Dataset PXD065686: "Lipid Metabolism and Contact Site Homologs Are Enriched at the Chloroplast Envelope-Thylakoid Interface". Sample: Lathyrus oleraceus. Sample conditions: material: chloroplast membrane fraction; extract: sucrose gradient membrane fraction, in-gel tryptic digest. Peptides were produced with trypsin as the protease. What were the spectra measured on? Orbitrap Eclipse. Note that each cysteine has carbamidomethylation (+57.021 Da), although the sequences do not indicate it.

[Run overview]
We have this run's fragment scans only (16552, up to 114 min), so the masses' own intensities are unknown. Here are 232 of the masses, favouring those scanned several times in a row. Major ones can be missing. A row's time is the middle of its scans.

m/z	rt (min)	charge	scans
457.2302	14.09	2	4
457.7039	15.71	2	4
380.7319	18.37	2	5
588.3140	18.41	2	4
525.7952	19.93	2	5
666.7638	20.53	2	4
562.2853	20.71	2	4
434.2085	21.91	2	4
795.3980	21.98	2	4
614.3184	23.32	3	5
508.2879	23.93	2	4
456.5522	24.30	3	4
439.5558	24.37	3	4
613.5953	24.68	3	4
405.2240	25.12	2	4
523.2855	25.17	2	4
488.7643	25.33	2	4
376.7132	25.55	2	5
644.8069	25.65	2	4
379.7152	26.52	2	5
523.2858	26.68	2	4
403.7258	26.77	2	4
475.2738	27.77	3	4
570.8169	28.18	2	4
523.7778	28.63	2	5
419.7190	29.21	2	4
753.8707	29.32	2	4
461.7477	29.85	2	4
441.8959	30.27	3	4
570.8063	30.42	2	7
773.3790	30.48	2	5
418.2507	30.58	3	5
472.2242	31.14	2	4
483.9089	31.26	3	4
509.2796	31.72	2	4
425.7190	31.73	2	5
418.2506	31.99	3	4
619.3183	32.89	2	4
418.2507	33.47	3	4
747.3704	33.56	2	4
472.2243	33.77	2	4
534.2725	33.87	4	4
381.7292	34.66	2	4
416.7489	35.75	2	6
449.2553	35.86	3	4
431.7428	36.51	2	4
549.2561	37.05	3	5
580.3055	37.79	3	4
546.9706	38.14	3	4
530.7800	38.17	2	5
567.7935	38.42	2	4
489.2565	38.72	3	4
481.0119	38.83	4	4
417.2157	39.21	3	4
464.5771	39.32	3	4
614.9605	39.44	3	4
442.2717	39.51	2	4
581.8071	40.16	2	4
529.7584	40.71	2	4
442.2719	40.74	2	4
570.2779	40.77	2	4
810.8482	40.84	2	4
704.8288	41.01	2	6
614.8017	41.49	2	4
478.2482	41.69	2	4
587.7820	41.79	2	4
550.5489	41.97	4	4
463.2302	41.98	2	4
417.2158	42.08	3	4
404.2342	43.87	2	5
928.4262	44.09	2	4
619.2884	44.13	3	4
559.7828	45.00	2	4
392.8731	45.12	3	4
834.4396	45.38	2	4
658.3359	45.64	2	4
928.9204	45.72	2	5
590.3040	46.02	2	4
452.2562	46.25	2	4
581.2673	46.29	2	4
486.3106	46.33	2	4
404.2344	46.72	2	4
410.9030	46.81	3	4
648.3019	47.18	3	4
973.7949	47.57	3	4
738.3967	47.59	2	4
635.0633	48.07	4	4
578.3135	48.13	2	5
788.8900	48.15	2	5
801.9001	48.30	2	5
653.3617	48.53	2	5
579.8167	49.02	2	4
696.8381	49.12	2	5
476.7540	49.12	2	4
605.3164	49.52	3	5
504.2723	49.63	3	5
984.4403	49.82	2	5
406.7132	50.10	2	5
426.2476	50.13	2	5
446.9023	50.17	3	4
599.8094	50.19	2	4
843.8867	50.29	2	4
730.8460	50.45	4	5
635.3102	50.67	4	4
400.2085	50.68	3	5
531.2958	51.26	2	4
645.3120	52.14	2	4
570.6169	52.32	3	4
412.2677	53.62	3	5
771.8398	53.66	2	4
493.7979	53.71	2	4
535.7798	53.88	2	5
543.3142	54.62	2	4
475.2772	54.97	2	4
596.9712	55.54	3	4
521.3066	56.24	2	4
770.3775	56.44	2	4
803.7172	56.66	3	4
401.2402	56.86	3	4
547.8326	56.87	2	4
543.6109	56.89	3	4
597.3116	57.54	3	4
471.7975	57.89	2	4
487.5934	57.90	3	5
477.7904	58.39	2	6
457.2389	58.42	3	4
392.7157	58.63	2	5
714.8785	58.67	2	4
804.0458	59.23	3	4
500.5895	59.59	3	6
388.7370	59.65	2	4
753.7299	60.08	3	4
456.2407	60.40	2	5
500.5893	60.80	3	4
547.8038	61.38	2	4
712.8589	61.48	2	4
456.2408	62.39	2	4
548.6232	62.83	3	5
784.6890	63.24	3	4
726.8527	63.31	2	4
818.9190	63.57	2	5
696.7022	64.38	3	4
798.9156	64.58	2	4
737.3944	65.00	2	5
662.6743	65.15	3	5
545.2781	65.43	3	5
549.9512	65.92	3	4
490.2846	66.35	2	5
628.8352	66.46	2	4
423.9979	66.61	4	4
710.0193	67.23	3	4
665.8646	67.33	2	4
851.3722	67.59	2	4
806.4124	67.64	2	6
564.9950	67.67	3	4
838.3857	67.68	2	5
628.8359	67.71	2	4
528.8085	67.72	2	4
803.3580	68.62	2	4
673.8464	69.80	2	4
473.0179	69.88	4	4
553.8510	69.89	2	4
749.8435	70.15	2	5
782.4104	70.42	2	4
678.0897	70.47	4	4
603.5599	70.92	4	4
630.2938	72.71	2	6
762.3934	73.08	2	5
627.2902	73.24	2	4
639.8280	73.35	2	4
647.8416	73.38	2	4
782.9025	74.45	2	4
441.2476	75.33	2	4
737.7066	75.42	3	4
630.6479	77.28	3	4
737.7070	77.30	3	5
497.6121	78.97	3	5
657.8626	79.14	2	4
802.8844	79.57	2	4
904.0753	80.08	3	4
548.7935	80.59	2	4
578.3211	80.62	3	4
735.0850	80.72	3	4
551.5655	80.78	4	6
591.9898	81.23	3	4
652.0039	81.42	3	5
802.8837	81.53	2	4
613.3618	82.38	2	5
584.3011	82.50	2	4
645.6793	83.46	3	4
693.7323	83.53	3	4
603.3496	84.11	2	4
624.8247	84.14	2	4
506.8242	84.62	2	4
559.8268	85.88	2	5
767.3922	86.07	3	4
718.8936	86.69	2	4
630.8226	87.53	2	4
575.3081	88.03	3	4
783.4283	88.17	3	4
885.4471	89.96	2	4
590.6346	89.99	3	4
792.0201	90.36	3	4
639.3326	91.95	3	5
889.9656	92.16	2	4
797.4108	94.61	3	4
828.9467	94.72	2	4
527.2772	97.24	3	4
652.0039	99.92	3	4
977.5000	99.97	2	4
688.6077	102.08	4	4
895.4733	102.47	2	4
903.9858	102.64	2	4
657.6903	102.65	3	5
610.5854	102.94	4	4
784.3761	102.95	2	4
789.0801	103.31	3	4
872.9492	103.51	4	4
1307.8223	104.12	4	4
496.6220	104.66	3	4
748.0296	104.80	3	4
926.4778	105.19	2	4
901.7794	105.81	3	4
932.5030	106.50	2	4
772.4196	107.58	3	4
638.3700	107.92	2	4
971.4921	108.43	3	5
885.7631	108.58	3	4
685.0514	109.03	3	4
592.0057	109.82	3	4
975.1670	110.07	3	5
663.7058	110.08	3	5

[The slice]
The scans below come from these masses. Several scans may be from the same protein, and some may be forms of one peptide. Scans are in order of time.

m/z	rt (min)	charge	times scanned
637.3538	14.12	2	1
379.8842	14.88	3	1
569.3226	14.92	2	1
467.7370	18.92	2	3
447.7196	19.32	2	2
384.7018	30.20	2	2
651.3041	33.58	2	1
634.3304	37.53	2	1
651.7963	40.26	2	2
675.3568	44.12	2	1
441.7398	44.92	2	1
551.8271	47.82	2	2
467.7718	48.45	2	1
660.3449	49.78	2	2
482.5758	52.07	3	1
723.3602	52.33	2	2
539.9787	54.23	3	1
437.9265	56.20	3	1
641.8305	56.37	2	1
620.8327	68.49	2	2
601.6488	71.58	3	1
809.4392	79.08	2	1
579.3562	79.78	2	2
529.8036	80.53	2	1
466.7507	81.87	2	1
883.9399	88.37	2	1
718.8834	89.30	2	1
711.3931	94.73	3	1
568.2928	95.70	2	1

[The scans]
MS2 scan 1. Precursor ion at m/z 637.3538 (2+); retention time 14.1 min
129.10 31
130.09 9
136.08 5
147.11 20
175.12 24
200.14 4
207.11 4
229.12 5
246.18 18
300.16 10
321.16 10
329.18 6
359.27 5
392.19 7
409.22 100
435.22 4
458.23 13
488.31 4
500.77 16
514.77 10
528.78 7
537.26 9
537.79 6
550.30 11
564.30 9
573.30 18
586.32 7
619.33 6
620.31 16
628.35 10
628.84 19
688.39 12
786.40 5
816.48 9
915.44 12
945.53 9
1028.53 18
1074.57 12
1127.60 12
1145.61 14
Labelled peaks: y1 at 147.11; y2 at 246.18; y3 at 359.27; y4 at 488.31; y6 at 688.39; y7 at 816.48; y8 at 945.53; y9 at 1074.57; y9++ at 537.79; y10 at 1145.61; y10++ at 573.30; b2 at 200.14; b3 at 329.18; b4 at 458.23; b5 at 586.32; b7 at 786.40; b8 at 915.44; b9 at 1028.53; b9++ at 514.77; b10 at 1127.60; b10++ at 564.30; y1-H2O at 129.10; y1-NH3 at 130.09; y9-H2O++ at 528.78; prec-H2O++ at 628.35; prec-NH3++ at 628.84
Likeliest peptide: KAEEKAEEIVK 99%
Protein: Synechocystis YCF37 (KIW84_024807, A0A9D5BD31)

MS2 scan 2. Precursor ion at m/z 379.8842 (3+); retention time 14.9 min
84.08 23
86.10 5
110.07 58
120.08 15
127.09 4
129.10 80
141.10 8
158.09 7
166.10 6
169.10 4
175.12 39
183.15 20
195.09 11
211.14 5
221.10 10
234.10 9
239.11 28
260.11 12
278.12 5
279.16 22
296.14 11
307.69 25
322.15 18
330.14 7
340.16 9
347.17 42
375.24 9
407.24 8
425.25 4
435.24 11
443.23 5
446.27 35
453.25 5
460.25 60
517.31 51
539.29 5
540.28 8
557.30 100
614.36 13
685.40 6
Labelled peaks: y1 at 175.12; y3 at 347.17; y4 at 460.25; y5 at 557.30; y5++ at 279.16; y6 at 685.40; b2 at 239.11; b3 at 340.16; b4 at 453.25; y1-NH3 at 158.09; y3-NH3 at 330.14; y4-NH3 at 443.23; y5-H2O at 539.29; y5-NH3 at 540.28; b2-H2O at 221.10; b3-H2O at 322.15; b4-H2O at 435.24; a4 at 425.25; PL-CO internal at 183.15; PL internal at 211.14; Imm-K-NH3 at 84.08; Imm-L/I at 86.10; Imm-H at 110.07
Likeliest peptide: HTTLKPLGDR 99%
Protein: 20 kDa chaperonin, chloroplastic (KIW84_040675, A0A9D4X7V9)
Probable second peptide in the scan: SGPAASLR (2+), giving y3 at 375.24; y4 at 446.27; y5 at 517.31; y6 at 614.36

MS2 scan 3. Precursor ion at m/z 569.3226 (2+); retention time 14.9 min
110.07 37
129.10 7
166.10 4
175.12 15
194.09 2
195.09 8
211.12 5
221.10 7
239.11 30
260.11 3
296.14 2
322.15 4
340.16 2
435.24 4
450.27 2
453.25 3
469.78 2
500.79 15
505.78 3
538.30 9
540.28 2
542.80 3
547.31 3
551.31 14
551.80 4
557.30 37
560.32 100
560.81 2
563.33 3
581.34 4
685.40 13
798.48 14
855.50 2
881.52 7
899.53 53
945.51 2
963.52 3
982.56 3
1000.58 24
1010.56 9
Same neutral mass as scan 2, in a different charge state and at about the same time. The peaks in common include scan 2's b2, b3, b4, y1, y5 and y6.
Labelled peaks: y1 at 175.12; y5 at 557.30; y6 at 685.40; y7 at 798.48; y8 at 899.53; y8++ at 450.27; y9 at 1000.58; y9++ at 500.79; b2 at 239.11; b3 at 340.16; b4 at 453.25; b5 at 581.34; b9 at 963.52; y5-NH3 at 540.28; y8-H2O at 881.52; y9-H2O at 982.56; b2-H2O at 221.10; b3-H2O at 322.15; b4-H2O at 435.24; b5-H2O at 563.33; b9-H2O at 945.51; a2 at 211.12; prec-H2O++ at 560.32; prec-NH3++ at 560.81; Imm-H at 110.07
Likeliest peptide: HTTLKPLGDR 99%
Protein: 20 kDa chaperonin, chloroplastic (KIW84_040675, A0A9D4X7V9)

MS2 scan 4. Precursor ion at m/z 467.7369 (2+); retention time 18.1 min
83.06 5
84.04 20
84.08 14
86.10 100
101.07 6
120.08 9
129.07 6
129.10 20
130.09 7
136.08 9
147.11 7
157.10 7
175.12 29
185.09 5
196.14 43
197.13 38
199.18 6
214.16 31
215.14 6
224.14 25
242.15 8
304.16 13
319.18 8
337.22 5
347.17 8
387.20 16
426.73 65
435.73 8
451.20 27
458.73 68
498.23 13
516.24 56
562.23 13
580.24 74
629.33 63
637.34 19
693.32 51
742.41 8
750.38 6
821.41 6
Labelled peaks: y1 at 175.12; y2 at 304.16; y3 at 451.20; y4 at 580.24; y5 at 693.32; y5++ at 347.17; b2 at 242.15; y3-CH4SO at 387.20; y4-CH4SO at 516.24; y4-H2O at 562.23; y5-CH4SO at 629.33; y6-CH4SO at 742.41; b2-H2O at 224.14; b3-H2O at 337.22; a1 at 101.07; a2 at 214.16; prec-H2O++ at 458.73; Imm-E-H2O at 84.04; Imm-L/I at 86.10
Likeliest peptide: QLIEM[Oxidation]ER 99%
Protein: G domain-containing protein (KIW84_061688, A0A9D5A791)

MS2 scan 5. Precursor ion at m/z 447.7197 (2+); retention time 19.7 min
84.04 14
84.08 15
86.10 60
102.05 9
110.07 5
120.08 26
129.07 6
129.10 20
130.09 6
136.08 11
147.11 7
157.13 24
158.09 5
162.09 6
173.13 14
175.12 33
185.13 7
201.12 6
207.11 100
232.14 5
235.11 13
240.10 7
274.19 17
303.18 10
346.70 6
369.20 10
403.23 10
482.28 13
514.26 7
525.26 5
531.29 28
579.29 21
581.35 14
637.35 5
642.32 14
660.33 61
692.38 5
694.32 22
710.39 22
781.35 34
Labelled peaks: y1 at 175.12; y2 at 274.19; y3 at 403.23; y4 at 531.29; y5 at 660.33; b2 at 235.11; y1-NH3 at 158.09; y4-NH3 at 514.26; y5-H2O at 642.32; a2 at 207.11; Imm-E-H2O at 84.04; Imm-E at 102.05; Imm-F at 120.08
Likeliest peptide: SFEQEVR 98%
Protein: G domain-containing protein (KIW84_061688, A0A9D5A791)

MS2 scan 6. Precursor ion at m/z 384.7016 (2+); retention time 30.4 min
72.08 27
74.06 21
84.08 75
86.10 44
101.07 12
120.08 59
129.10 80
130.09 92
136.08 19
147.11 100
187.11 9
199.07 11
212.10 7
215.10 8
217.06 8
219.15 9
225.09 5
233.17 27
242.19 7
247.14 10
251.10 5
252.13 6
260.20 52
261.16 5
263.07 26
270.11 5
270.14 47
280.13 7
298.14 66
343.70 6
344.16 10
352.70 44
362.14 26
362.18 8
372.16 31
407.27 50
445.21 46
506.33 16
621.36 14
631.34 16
Labelled peaks: no assignments
Likeliest peptide: unidentified

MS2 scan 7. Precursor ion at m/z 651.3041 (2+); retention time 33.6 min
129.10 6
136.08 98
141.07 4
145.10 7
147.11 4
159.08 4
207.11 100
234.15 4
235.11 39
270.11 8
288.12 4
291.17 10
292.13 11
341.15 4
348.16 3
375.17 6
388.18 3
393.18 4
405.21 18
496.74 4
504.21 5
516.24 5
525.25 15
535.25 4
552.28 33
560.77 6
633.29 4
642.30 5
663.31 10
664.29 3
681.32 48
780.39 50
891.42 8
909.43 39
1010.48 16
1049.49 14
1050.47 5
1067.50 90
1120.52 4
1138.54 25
Labelled peaks: y1 at 147.11; y2 at 234.15; y3 at 291.17; y4 at 405.21; y5 at 552.28; y6 at 681.32; y7 at 780.39; y8 at 909.43; y9 at 1010.48; y10 at 1067.50; y11 at 1138.54; b2 at 235.11; b3 at 292.13; b4 at 393.18; y1-H2O at 129.10; y4-NH3 at 388.18; y5-NH3 at 535.25; y6-H2O at 663.31; y6-NH3 at 664.29; y8-H2O at 891.42; y9-H2O++ at 496.74; y10-H2O at 1049.49; y10-H2O++ at 525.25; y11-H2O at 1120.52; y11-H2O++ at 560.77; b4-H2O at 375.17; b5-H2O at 504.21; a2 at 207.11; prec-H2O++ at 642.30; GT-H2O internal at 141.07; GT internal at 159.08; GTE-H2O internal at 270.11; GTE internal at 288.12; Imm-Y at 136.08
Likeliest peptide: YAGTEVEFNGSK 99%
Protein: 20 kDa chaperonin, chloroplastic (KIW84_040675, A0A9D4X7V9)

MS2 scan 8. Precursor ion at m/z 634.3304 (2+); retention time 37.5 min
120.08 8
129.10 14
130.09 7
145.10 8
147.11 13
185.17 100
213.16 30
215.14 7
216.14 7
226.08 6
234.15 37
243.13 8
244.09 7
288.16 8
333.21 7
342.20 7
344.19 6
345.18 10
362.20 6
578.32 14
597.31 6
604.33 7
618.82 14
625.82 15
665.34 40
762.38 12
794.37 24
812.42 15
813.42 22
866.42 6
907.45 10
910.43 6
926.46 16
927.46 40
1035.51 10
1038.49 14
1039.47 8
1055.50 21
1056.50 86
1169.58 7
Labelled peaks: y1 at 147.11; y2 at 234.15; y3 at 333.21; y6 at 578.32; y7 at 665.34; y8 at 812.42; y9 at 926.46; y10 at 1055.50; b2 at 213.16; b3 at 342.20; y1-H2O at 129.10; y1-NH3 at 130.09; y2-H2O at 216.14; a2 at 185.17; prec-NH3++ at 625.82; IE-CO internal at 215.14; EN-H2O internal at 226.08; IE internal at 243.13; EN internal at 244.09; SSAV internal at 345.18; Imm-F at 120.08
Likeliest peptide: VIENFSSSAVSK 99%
Protein: G domain-containing protein (KIW84_061688, A0A9D5A791)

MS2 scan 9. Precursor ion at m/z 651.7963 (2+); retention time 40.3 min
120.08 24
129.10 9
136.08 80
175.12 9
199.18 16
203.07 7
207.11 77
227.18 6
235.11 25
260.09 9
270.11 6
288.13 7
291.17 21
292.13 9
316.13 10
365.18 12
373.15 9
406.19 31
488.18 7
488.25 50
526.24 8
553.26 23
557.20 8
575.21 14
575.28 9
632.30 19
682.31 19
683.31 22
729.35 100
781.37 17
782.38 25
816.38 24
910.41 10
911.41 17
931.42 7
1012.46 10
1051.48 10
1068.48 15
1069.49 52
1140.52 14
Relative to scan 7, this peptide measures about 0.98 Da heavier. Recurring here: that scan's b2, b3 and y3. Shifted by that mass: that scan's y4 to 406.19, y5 to 553.26, y6 to 682.31, y7 to 781.37, y8 to 910.41.
Labelled peaks: y3 at 291.17; y4 at 406.19; y5 at 553.26; y6 at 682.31; y7 at 781.37; y8 at 910.41; y10 at 1068.48; b2 at 235.11; b3 at 292.13; y1-H2O at 129.10; a2 at 207.11; N[Deamidated]GS internal at 260.09; Imm-F at 120.08; Imm-Y at 136.08
Likeliest peptide: YAGTEVEFN[Deamidated]GSK 99%
Protein: 20 kDa chaperonin, chloroplastic (KIW84_040675, A0A9D4X7V9)

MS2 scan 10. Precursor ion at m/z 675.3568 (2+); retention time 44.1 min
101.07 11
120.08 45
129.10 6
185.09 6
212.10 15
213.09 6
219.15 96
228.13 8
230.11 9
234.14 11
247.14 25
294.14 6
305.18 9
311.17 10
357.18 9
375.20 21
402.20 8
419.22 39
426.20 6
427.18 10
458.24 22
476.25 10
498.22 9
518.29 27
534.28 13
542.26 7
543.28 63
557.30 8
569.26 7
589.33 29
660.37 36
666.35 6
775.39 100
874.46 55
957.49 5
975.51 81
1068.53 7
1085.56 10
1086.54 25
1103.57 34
Labelled peaks: y2 at 234.14; y3 at 305.18; y4 at 419.22; y5 at 518.29; y6 at 589.33; y7 at 660.37; y8 at 775.39; y9 at 874.46; y10 at 975.51; y11 at 1103.57; b2 at 247.14; b3 at 375.20; b4 at 476.25; y1-H2O at 129.10; y4-NH3 at 402.20; y11-H2O at 1085.56; y11-NH3 at 1086.54; y11-H2O++ at 543.28; b4-H2O at 458.24; b5-H2O at 557.30; a2 at 219.15; prec-H2O++ at 666.35; QT-H2O internal at 212.10; VQ internal at 228.13; QT internal at 230.11; VDAA internal at 357.18; Imm-Q at 101.07; Imm-F at 120.08
Likeliest peptide: FVQTVDAAVNASK 99%
Protein: G domain-containing protein (KIW84_061688, A0A9D5A791)

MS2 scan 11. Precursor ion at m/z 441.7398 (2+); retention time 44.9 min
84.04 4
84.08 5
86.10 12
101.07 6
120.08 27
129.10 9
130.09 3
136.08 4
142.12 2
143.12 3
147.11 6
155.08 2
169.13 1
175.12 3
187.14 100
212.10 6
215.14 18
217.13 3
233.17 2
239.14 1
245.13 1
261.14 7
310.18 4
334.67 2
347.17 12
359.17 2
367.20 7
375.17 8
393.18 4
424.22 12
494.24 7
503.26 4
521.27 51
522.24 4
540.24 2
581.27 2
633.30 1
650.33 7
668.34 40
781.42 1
Labelled peaks: y1 at 147.11; y2 at 310.18; y3 at 367.20; y4 at 424.22; y5 at 521.27; y5++ at 261.14; y6 at 668.34; y6++ at 334.67; y7 at 781.42; b2 at 215.14; y1-H2O at 129.10; y1-NH3 at 130.09; a2 at 187.14; PG internal at 155.08; PGG internal at 212.10; FP-CO internal at 217.13; FP internal at 245.13; FPGG internal at 359.17; PGGY internal at 375.17; Imm-K-NH3 at 84.08; Imm-L/I at 86.10; Imm-F at 120.08; Imm-Y at 136.08
Likeliest peptide: TLFPGGYK 99%
Protein: G domain-containing protein (KIW84_061688, A0A9D5A791)

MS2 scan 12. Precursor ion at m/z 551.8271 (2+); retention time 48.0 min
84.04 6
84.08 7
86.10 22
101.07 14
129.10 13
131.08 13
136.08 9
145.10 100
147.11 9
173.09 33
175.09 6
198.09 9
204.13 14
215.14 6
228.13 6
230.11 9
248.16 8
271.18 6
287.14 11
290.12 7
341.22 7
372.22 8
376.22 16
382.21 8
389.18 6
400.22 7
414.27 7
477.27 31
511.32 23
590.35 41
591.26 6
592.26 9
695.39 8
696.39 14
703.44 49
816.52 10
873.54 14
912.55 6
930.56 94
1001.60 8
Labelled peaks: y1 at 147.11; y2 at 248.16; y4 at 376.22; y5 at 477.27; y6 at 590.35; y7 at 703.44; y8 at 816.52; y9 at 873.54; y10 at 930.56; y11 at 1001.60; b2 at 173.09; b3 at 230.11; b4 at 287.14; b5 at 400.22; y1-H2O at 129.10; y10-H2O at 912.55; b5-H2O at 382.21; a2 at 145.10; a5 at 372.22; LT internal at 215.14; GGL internal at 228.13; GGLL internal at 341.22; Imm-K-NH3 at 84.08; Imm-L/I at 86.10
Likeliest peptide: TAGGLLLTGATK 99%
Protein: 20 kDa chaperonin, chloroplastic (KIW84_040675, A0A9D4X7V9)

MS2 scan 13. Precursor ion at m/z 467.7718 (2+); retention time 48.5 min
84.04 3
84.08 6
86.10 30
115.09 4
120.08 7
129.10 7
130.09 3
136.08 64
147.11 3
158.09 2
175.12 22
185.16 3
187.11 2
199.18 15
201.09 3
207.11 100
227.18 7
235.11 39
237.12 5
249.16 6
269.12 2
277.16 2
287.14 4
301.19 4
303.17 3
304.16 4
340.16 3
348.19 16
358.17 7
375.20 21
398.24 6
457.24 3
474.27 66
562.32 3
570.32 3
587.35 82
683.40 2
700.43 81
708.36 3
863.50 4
Labelled peaks: y1 at 175.12; y2 at 304.16; y3 at 375.20; y4 at 474.27; y5 at 587.35; y6 at 700.43; y7 at 863.50; b2 at 235.11; b3 at 348.19; y1-NH3 at 158.09; y2-NH3 at 287.14; y3-NH3 at 358.17; y4-NH3 at 457.24; y5-NH3 at 570.32; y6-NH3 at 683.40; a2 at 207.11; LL-CO internal at 199.18; AE internal at 201.09; LL internal at 227.18; YL-CO internal at 249.16; YL internal at 277.16; Imm-E-H2O at 84.04; Imm-L/I at 86.10; Imm-Y at 136.08
Likeliest peptide: AYLLVAER 99%
Protein: G domain-containing protein (KIW84_061688, A0A9D5A791)

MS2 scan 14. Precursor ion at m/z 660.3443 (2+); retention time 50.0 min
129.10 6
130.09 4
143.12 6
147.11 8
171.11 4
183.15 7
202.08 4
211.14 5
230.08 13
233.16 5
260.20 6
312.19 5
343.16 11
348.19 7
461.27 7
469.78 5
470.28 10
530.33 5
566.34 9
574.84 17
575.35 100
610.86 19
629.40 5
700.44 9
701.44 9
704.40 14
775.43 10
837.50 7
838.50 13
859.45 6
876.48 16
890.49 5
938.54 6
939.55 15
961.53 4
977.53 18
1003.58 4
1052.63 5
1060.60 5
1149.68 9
Labelled peaks: y1 at 147.11; y4 at 348.19; y5 at 461.27; y8 at 704.40; y9 at 775.43; y10 at 876.48; y11 at 977.53; b2 at 230.08; b3 at 343.16; y1-H2O at 129.10; y1-NH3 at 130.09; y10-NH3 at 859.45; a2 at 202.08
Likeliest peptide: NDLTTAGSVLGSGK 99%
Protein: Maintenance of Photosystem II under High light 2 C-terminal domain-containing protein (KIW84_041312, A0A9D4X9L1)
Probable second peptide in the scan: VAPLTHAVGNVLK (2+), giving b2 at 171.11; y2 at 260.20; y5 at 530.33; y6 at 629.40; y7 at 700.44; y8 at 837.50; y9 at 938.54

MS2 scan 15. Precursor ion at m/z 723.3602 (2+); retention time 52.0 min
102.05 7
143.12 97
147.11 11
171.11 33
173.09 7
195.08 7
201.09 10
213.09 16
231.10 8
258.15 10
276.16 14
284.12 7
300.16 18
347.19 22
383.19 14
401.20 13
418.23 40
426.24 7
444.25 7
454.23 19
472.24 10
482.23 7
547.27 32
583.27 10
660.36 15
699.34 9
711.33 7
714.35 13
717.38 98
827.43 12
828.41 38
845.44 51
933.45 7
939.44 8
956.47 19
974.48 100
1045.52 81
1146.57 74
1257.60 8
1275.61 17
Labelled peaks: y1 at 147.11; y2 at 276.16; y3 at 347.19; y4 at 418.23; y5 at 547.27; y6 at 660.36; y7 at 717.38; y8 at 845.44; y9 at 974.48; y10 at 1045.52; y11 at 1146.57; y12 at 1275.61; b2 at 171.11; b3 at 300.16; b4 at 401.20; b5 at 472.24; y2-H2O at 258.15; y8-H2O at 827.43; y8-NH3 at 828.41; y9-H2O at 956.47; y12-H2O at 1257.60; b4-H2O at 383.19; b5-H2O at 454.23; b6-H2O at 583.27; b7-H2O at 711.33; a2 at 143.12; a5 at 444.25; prec-H2O++ at 714.35; TA internal at 173.09; AE internal at 201.09; ET-H2O internal at 213.09; ET internal at 231.10; Imm-E at 102.05
Likeliest peptide: GLETAEQGLEAAEK 99%
Protein: Synechocystis YCF37 (KIW84_024807, A0A9D5BD31)

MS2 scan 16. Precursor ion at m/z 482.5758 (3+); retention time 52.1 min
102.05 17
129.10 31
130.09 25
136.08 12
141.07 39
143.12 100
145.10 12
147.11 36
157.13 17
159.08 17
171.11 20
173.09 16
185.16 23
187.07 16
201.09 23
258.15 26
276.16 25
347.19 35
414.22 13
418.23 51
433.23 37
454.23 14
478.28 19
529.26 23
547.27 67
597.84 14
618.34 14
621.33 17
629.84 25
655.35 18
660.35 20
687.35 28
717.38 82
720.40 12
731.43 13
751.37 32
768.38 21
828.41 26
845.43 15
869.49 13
Same neutral mass as scan 15, at another charge and at about the same time. The peaks in common include scan 15's y1, y2, y3, y4, y5, y6, y7 and y8.
Labelled peaks: y1 at 147.11; y2 at 276.16; y3 at 347.19; y4 at 418.23; y5 at 547.27; y6 at 660.35; y7 at 717.38; y8 at 845.43; b2 at 171.11; y1-H2O at 129.10; y1-NH3 at 130.09; y2-H2O at 258.15; y5-H2O at 529.26; y8-NH3 at 828.41; y8-H2O++ at 414.22; b5-H2O at 454.23; a2 at 143.12; TA-CO internal at 145.10; TA internal at 173.09; AE internal at 201.09; Imm-E at 102.05
Likeliest peptide: GLETAEQGLEAAEK 99%
Protein: Synechocystis YCF37 (KIW84_024807, A0A9D5BD31)

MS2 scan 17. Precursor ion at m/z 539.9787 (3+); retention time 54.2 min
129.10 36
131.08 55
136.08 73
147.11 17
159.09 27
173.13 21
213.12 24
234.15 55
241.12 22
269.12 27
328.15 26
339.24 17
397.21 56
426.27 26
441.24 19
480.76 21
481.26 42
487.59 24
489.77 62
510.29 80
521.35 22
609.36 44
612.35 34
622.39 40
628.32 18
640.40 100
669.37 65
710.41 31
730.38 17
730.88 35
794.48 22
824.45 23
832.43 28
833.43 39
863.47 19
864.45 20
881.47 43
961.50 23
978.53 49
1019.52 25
Labelled peaks: y1 at 147.11; y2 at 234.15; y3 at 397.21; y4 at 510.29; y5 at 609.36; y6 at 710.41; y7 at 824.45; y8 at 881.47; y8++ at 441.24; y9 at 978.53; y9++ at 489.77; b3 at 339.24; b4 at 426.27; b6 at 640.40; b8 at 794.48; y1-H2O at 129.10; y8-H2O at 863.47; y8-NH3 at 864.45; y9-NH3 at 961.50; y9-H2O++ at 480.76; y9-NH3++ at 481.26; b5-H2O at 521.35; b6-H2O at 622.39; PGN internal at 269.12; Imm-Y at 136.08
Likeliest peptide: KPLSITPGNTVLYSK 99%
Protein: 20 kDa chaperonin, chloroplastic (KIW84_040675, A0A9D4X7V9)

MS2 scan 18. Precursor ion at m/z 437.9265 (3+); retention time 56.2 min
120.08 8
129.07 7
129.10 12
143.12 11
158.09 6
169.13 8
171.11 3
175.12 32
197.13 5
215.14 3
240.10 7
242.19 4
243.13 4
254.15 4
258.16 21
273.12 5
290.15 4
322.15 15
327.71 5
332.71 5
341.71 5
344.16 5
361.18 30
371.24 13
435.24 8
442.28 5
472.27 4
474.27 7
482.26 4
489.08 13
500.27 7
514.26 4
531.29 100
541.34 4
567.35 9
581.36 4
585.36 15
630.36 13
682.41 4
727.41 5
Labelled peaks: y1 at 175.12; y2 at 290.15; y3 at 361.18; y4 at 474.27; y5 at 531.29; y6 at 630.36; y7 at 727.41; b2 at 242.19; b5 at 585.36; b6 at 682.41; b6++ at 341.71; y1-NH3 at 158.09; y2-NH3 at 273.12; y3-NH3 at 344.16; y5-NH3 at 514.26; b3-H2O++ at 169.13; b5-H2O at 567.35; b6-H2O++ at 332.71; GI-CO internal at 143.12; GI internal at 171.11; PV internal at 197.13; LE-CO internal at 215.14; LE internal at 243.13; PVG internal at 254.15; KLET internal at 472.27
Likeliest peptide: LKLETPVGIADR 99%
Protein: G domain-containing protein (KIW84_061688, A0A9D5A791)

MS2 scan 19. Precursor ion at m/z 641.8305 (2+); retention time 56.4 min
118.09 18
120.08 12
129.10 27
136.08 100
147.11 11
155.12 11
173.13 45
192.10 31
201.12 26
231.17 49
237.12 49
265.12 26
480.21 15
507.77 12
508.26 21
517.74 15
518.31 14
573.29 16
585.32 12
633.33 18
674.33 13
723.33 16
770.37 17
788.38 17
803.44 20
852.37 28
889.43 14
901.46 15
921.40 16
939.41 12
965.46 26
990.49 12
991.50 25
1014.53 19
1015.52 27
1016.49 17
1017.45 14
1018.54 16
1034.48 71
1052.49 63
Labelled peaks: y1 at 118.09; y2 at 231.17; y7 at 803.44; y9 at 1018.54; b2 at 265.12; b4 at 480.21; b6 at 723.33; b7 at 852.37; b8 at 965.46; b9 at 1052.49; b9-H2O at 1034.48; b9-H2O++ at 517.74; a2 at 237.12; LS-CO internal at 173.13; LS internal at 201.12; Imm-Y at 136.08
Likeliest peptide: YTNTKDELSLV 99%
Protein: Zeta-carotene desaturase (KIW84_063968, A0A9D5A5I4)

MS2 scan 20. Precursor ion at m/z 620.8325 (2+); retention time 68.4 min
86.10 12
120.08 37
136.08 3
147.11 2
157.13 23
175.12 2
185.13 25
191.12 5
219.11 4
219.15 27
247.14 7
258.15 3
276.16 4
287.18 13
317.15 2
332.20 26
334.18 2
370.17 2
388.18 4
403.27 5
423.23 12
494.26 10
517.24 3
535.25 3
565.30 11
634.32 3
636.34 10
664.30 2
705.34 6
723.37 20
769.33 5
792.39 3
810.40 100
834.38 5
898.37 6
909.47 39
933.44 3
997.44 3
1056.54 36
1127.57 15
Labelled peaks: y1 at 147.11; y2 at 276.16; y3 at 423.23; y4 at 494.26; y5 at 565.30; y6 at 636.34; y7 at 723.37; y8 at 810.40; y9 at 909.47; y10 at 1056.54; y11 at 1127.57; b2 at 185.13; b3 at 332.20; y2-H2O at 258.15; y8-H2O at 792.39; a2 at 157.13; AF-CO internal at 191.12; AF internal at 219.11; FV-CO internal at 219.15; FV internal at 247.14; SSAA internal at 317.15; FVS internal at 334.18; Imm-L/I at 86.10; Imm-F at 120.08
Likeliest peptide: IAFVSSAAAFEK 99%
Protein: Maintenance of Photosystem II under High light 2 C-terminal domain-containing protein (KIW84_041312, A0A9D4X9L1)

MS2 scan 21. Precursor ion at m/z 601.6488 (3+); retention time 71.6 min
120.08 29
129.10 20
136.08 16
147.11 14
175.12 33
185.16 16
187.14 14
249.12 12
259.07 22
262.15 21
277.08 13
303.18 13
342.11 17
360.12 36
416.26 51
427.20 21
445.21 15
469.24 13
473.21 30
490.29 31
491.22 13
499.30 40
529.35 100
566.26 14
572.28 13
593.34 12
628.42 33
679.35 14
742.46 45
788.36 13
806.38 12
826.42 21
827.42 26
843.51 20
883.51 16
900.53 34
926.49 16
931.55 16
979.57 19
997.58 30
Labelled peaks: y1 at 175.12; y2 at 303.18; y3 at 416.26; y4 at 529.35; y5 at 628.42; y6 at 742.46; y7 at 843.51; y8 at 900.53; y9 at 997.58; y9++ at 499.30; b2 at 277.08; b4 at 491.22; b7 at 806.38; y8-NH3 at 883.51; y9-H2O at 979.57; y9-H2O++ at 490.29; b2-H2O at 259.07; b3-H2O at 360.12; b4-H2O at 473.21; b5-H2O at 572.28; b7-H2O at 788.36; PGTNV internal at 469.24
Likeliest peptide: EM[Oxidation]TIVDTPGTNVILQR 99%
Protein: G domain-containing protein (KIW84_061688, A0A9D5A791)

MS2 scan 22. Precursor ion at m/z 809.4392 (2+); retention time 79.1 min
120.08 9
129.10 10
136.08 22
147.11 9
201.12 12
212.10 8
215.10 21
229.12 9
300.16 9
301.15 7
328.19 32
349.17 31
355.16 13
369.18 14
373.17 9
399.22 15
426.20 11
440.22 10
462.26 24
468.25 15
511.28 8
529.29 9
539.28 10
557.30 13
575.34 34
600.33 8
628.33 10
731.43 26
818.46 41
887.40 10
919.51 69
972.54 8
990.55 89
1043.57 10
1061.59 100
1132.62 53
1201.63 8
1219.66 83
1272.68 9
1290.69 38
Labelled peaks: y1 at 147.11; y3 at 349.17; y4 at 462.26; y5 at 575.34; y7 at 731.43; y8 at 818.46; y9 at 919.51; y10 at 990.55; y11 at 1061.59; y12 at 1132.62; y13 at 1219.66; y14 at 1290.69; b2 at 215.10; b3 at 328.19; b4 at 399.22; b6 at 557.30; b7 at 628.33; y1-H2O at 129.10; y10-H2O at 972.54; y11-H2O at 1043.57; y14-H2O at 1272.68; b5-H2O at 468.25; b6-H2O at 539.28; LS internal at 201.12; DI internal at 229.12; DIA internal at 300.16; ASAA internal at 301.15
Likeliest peptide: VDIASAAATSGVLLSDK 99%
Protein: G domain-containing protein (KIW84_061688, A0A9D5A791)

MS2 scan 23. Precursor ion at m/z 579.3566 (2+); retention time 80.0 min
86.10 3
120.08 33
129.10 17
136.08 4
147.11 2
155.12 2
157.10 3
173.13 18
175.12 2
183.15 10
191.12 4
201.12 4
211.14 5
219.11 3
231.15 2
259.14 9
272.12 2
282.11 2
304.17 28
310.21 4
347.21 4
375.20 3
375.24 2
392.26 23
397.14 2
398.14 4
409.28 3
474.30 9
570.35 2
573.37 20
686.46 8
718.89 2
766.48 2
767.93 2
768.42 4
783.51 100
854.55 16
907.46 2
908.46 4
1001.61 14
Labelled peaks: y1 at 175.12; y4 at 474.30; y5 at 573.37; y6 at 686.46; y7 at 783.51; y7++ at 392.26; y8 at 854.55; y9 at 1001.61; b2 at 157.10; b3 at 304.17; b4 at 375.20; y7-NH3 at 766.48; a2 at 129.10; a4 at 347.21; prec-H2O++ at 570.35; VT-CO internal at 173.13; PI-CO internal at 183.15; FA-CO internal at 191.12; VT internal at 201.12; PI internal at 211.14; FA internal at 219.11; PIV internal at 310.21; PIVV internal at 409.28; Imm-L/I at 86.10; Imm-F at 120.08
Likeliest peptide: GVFAPIVVVTR 99%
Protein: Protein PROTON GRADIENT REGULATION 5 (KIW84_063419, A0A9D5A785)

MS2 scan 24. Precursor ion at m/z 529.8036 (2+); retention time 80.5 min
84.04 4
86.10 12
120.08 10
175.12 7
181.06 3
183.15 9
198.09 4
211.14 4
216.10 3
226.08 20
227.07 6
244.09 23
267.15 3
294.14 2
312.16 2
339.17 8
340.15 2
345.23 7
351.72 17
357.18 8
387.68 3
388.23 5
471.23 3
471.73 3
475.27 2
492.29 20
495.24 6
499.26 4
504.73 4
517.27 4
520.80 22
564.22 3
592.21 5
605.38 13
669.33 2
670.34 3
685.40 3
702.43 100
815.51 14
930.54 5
Labelled peaks: y1 at 175.12; y3 at 345.23; y4 at 492.29; y5 at 605.38; y6 at 702.43; y6++ at 351.72; y7 at 815.51; y8 at 930.54; b2 at 244.09; b3 at 357.18; y4-NH3 at 475.27; y6-NH3 at 685.40; b2-H2O at 226.08; b2-NH3 at 227.07; b3-H2O at 339.17; b3-NH3 at 340.15; a2 at 216.10; prec-H2O++ at 520.80; IP-CO internal at 183.15; IP internal at 211.14; Imm-Q-NH3 at 84.04; Imm-L/I at 86.10; Imm-F at 120.08
Likeliest peptide: QDIPLFGIR 99%
Protein: Synechocystis YCF37 (KIW84_024807, A0A9D5BD31)

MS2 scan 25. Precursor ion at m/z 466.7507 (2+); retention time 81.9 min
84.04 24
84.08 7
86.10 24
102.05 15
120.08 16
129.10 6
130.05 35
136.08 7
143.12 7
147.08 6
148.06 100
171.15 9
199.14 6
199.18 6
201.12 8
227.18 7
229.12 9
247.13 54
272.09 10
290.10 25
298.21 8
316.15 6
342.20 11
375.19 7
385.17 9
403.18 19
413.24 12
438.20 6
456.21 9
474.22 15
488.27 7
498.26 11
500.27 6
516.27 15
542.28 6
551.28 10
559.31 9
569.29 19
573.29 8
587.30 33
Labelled peaks: y1 at 148.06; y2 at 247.13; b3 at 290.10; b4 at 403.18; b5 at 516.27; b6 at 587.30; y1-H2O at 130.05; y2-H2O at 229.12; b3-H2O at 272.09; b4-H2O at 385.17; b5-H2O at 498.26; b6-H2O at 569.29; a2 at 147.08; a4 at 375.19; a5 at 488.27; a6 at 559.31; VV-CO internal at 171.15; VV internal at 199.14; LL-CO internal at 199.18; LL internal at 227.18; LLA internal at 298.21; SDL internal at 316.15; DLL internal at 342.20; DLLA internal at 413.24; Imm-E-H2O at 84.04; Imm-L/I at 86.10; Imm-E at 102.05
Likeliest peptide: SSDLLAVVE 99%
Protein: Uncharacterized protein (KIW84_046253, A0A9D4XQH6)

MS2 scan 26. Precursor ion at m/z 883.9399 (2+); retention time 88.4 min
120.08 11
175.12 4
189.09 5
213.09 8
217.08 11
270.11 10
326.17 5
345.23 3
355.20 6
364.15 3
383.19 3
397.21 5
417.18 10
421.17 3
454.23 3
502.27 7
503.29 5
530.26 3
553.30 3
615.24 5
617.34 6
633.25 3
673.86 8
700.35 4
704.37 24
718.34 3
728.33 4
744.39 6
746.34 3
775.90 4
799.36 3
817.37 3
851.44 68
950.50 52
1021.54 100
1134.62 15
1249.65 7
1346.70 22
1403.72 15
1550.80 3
Labelled peaks: y1 at 175.12; y3 at 345.23; y5 at 503.29; y6 at 617.34; y7 at 704.37; y8 at 851.44; y9 at 950.50; y10 at 1021.54; y11 at 1134.62; y12 at 1249.65; y13 at 1346.70; y13++ at 673.86; y14 at 1403.72; y15 at 1550.80; y15++ at 775.90; b2 at 217.08; b3 at 364.15; b4 at 421.17; b6 at 633.25; b7 at 746.34; b8 at 817.37; y10-H2O++ at 502.27; b6-H2O at 615.24; b7-H2O at 728.33; b8-H2O at 799.36; a2 at 189.09; a7 at 718.34; PD internal at 213.09; GPD internal at 270.11; PDI internal at 326.17; GPDI internal at 383.19; PDIA internal at 397.21; FGPD internal at 417.18; Imm-F at 120.08
Likeliest peptide: SEFGPDIAVFSNSAGLR 99%
Protein: Phosphatidylglycerophosphatase (KIW84_053241, A0A9D5AG22)

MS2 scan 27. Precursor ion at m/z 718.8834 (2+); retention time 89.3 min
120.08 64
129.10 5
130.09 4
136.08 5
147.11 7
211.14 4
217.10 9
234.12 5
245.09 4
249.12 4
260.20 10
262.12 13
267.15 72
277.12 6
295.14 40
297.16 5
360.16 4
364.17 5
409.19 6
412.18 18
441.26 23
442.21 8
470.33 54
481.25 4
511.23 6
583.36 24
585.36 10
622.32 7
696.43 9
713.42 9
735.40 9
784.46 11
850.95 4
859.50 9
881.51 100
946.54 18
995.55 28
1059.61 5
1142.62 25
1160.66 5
Labelled peaks: y1 at 147.11; y2 at 260.20; y4 at 470.33; y5 at 585.36; y6 at 713.42; y7 at 784.46; y8 at 881.51; y8++ at 441.26; y9 at 995.55; y10 at 1142.62; b2 at 295.14; b3 at 442.21; y1-H2O at 129.10; y1-NH3 at 130.09; a2 at 267.15; PI internal at 211.14; FN-CO internal at 234.12; FN internal at 262.12; PAQ internal at 297.16; FFN internal at 409.19; PAQD internal at 412.18; PAQDPI internal at 622.32; Imm-F at 120.08
Likeliest peptide: FFFNPAQDPIIK 99%
Protein: Uncharacterized protein (KIW84_061472, A0A9D4W2K5)

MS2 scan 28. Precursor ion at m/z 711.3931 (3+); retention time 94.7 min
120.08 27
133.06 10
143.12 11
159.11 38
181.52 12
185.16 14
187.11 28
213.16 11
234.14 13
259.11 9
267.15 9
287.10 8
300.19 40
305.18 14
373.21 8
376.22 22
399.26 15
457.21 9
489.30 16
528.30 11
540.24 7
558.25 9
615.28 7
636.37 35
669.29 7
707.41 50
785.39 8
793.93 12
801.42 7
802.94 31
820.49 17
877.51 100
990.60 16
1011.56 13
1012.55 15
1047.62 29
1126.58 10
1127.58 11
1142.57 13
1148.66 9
Labelled peaks: y2 at 234.14; y3 at 305.18; y4 at 376.22; y5 at 489.30; y6 at 636.37; y7 at 707.41; y8 at 820.49; y9 at 877.51; y10 at 990.60; y11 at 1047.62; y12 at 1148.66; y17++ at 802.94; b2 at 187.11; b3 at 300.19; b4 at 399.26; b5 at 528.30; b12 at 1142.57; y17-H2O++ at 793.93; a2 at 159.11; VL-CO internal at 185.16; VL internal at 213.16; PTSGN internal at 457.21; PTSGNT internal at 558.25; Imm-F at 120.08
Likeliest peptide: SVLVEPTSGNTGIGLAFIAASK 99%
Protein: Cysteine synthase (KIW84_073094, A0A9D4VMZ2)

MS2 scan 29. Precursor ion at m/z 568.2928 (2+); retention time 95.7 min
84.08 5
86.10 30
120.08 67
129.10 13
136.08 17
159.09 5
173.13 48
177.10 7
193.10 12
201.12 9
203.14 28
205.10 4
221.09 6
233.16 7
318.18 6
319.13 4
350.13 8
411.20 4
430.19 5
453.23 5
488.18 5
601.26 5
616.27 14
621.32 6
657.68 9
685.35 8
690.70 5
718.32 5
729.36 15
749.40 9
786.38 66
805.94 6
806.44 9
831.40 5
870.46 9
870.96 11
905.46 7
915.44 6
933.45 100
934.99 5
Labelled peaks: y2 at 203.14; b4 at 430.19; b5 at 616.27; b6 at 729.36; b7 at 786.38; b8 at 933.45; b8-H2O at 915.44; a8 at 905.46; GF-CO internal at 177.10; GF internal at 205.10; LGF internal at 318.18; N[Deamidated]GEW internal at 488.18; Imm-K-NH3 at 84.08; Imm-L/I at 86.10; Imm-F at 120.08; Imm-W at 159.09
Likeliest peptide: KN[Deamidated]GEWLGFLA 95%
Protein: Protein PROTON GRADIENT REGULATION 5 (KIW84_063419, A0A9D5A785)

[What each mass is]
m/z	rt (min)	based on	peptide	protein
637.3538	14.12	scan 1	KAEEKAEEIVK	Synechocystis YCF37 (A0A9D5BD31)
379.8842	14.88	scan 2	HTTLKPLGDR	20 kDa chaperonin, chloroplastic (A0A9D4X7V9)
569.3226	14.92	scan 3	HTTLKPLGDR	20 kDa chaperonin, chloroplastic (A0A9D4X7V9)
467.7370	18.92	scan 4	QLIEM[Oxidation]ER	G domain-containing protein (A0A9D5A791)
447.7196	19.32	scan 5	SFEQEVR	G domain-containing protein (A0A9D5A791)
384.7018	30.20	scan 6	unknown	-
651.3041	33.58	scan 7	YAGTEVEFNGSK	20 kDa chaperonin, chloroplastic (A0A9D4X7V9)
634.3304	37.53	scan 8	VIENFSSSAVSK	G domain-containing protein (A0A9D5A791)
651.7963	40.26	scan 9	YAGTEVEFN[Deamidated]GSK	20 kDa chaperonin, chloroplastic (A0A9D4X7V9)
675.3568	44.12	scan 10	FVQTVDAAVNASK	G domain-containing protein (A0A9D5A791)
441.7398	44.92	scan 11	TLFPGGYK	G domain-containing protein (A0A9D5A791)
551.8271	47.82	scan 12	TAGGLLLTGATK	20 kDa chaperonin, chloroplastic (A0A9D4X7V9)
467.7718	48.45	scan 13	AYLLVAER	G domain-containing protein (A0A9D5A791)
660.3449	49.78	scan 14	NDLTTAGSVLGSGK	Maintenance of Photosystem II under High light 2 C-terminal domain-containing protein (A0A9D4X9L1)
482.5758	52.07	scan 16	GLETAEQGLEAAEK	Synechocystis YCF37 (A0A9D5BD31)
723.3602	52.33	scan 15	GLETAEQGLEAAEK	Synechocystis YCF37 (A0A9D5BD31)
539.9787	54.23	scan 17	KPLSITPGNTVLYSK	20 kDa chaperonin, chloroplastic (A0A9D4X7V9)
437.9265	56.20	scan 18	LKLETPVGIADR	G domain-containing protein (A0A9D5A791)
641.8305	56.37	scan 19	YTNTKDELSLV	Zeta-carotene desaturase (A0A9D5A5I4)
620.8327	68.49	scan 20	IAFVSSAAAFEK	Maintenance of Photosystem II under High light 2 C-terminal domain-containing protein (A0A9D4X9L1)
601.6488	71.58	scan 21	EM[Oxidation]TIVDTPGTNVILQR	G domain-containing protein (A0A9D5A791)
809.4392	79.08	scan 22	VDIASAAATSGVLLSDK	G domain-containing protein (A0A9D5A791)
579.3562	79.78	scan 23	GVFAPIVVVTR	Protein PROTON GRADIENT REGULATION 5 (A0A9D5A785)
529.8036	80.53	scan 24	QDIPLFGIR	Synechocystis YCF37 (A0A9D5BD31)
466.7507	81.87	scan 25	SSDLLAVVE	Uncharacterized protein (A0A9D4XQH6)
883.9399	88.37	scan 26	SEFGPDIAVFSNSAGLR	Phosphatidylglycerophosphatase (A0A9D5AG22)
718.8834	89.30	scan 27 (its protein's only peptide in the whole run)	FFFNPAQDPIIK	Uncharacterized protein (A0A9D4W2K5) (rests on one peptide)
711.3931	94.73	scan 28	SVLVEPTSGNTGIGLAFIAASK	Cysteine synthase (A0A9D4VMZ2)
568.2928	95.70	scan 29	KN[Deamidated]GEWLGFLA	Protein PROTON GRADIENT REGULATION 5 (A0A9D5A785)

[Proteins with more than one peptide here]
- Scans 1, 15, 16 and 24: 3 peptides of Synechocystis YCF37 (KIW84_024807, A0A9D5BD31). These scans cover residues 66-74, 79-89 and 105-118 of its 161 residues.
- Scans 2, 3, 7, 9, 12 and 17: 4 peptides of 20 kDa chaperonin, chloroplastic (KIW84_040675, A0A9D4X7V9). These scans cover residues 59-68, 128-139, 178-189 and 212-226 of its 253 residues.
- Scans 4, 5, 8, 10, 11, 13, 18, 21 and 22: 9 peptides of G domain-containing protein (KIW84_061688, A0A9D5A791). These scans cover residues 84-91, 158-182, 209-221, 346-352, 456-471, 614-625 and 788-806 of its 940 residues.
- Scans 14 and 20: 2 peptides of Maintenance of Photosystem II under High light 2 C-terminal domain-containing protein (KIW84_041312, A0A9D4X9L1). These scans cover residues 127-140 and 190-201 of its 215 residues.
- Scans 23 and 29: 2 peptides of Protein PROTON GRADIENT REGULATION 5 (KIW84_063419, A0A9D5A785). These scans cover residues 62-72 and 118-127 of its 127 residues.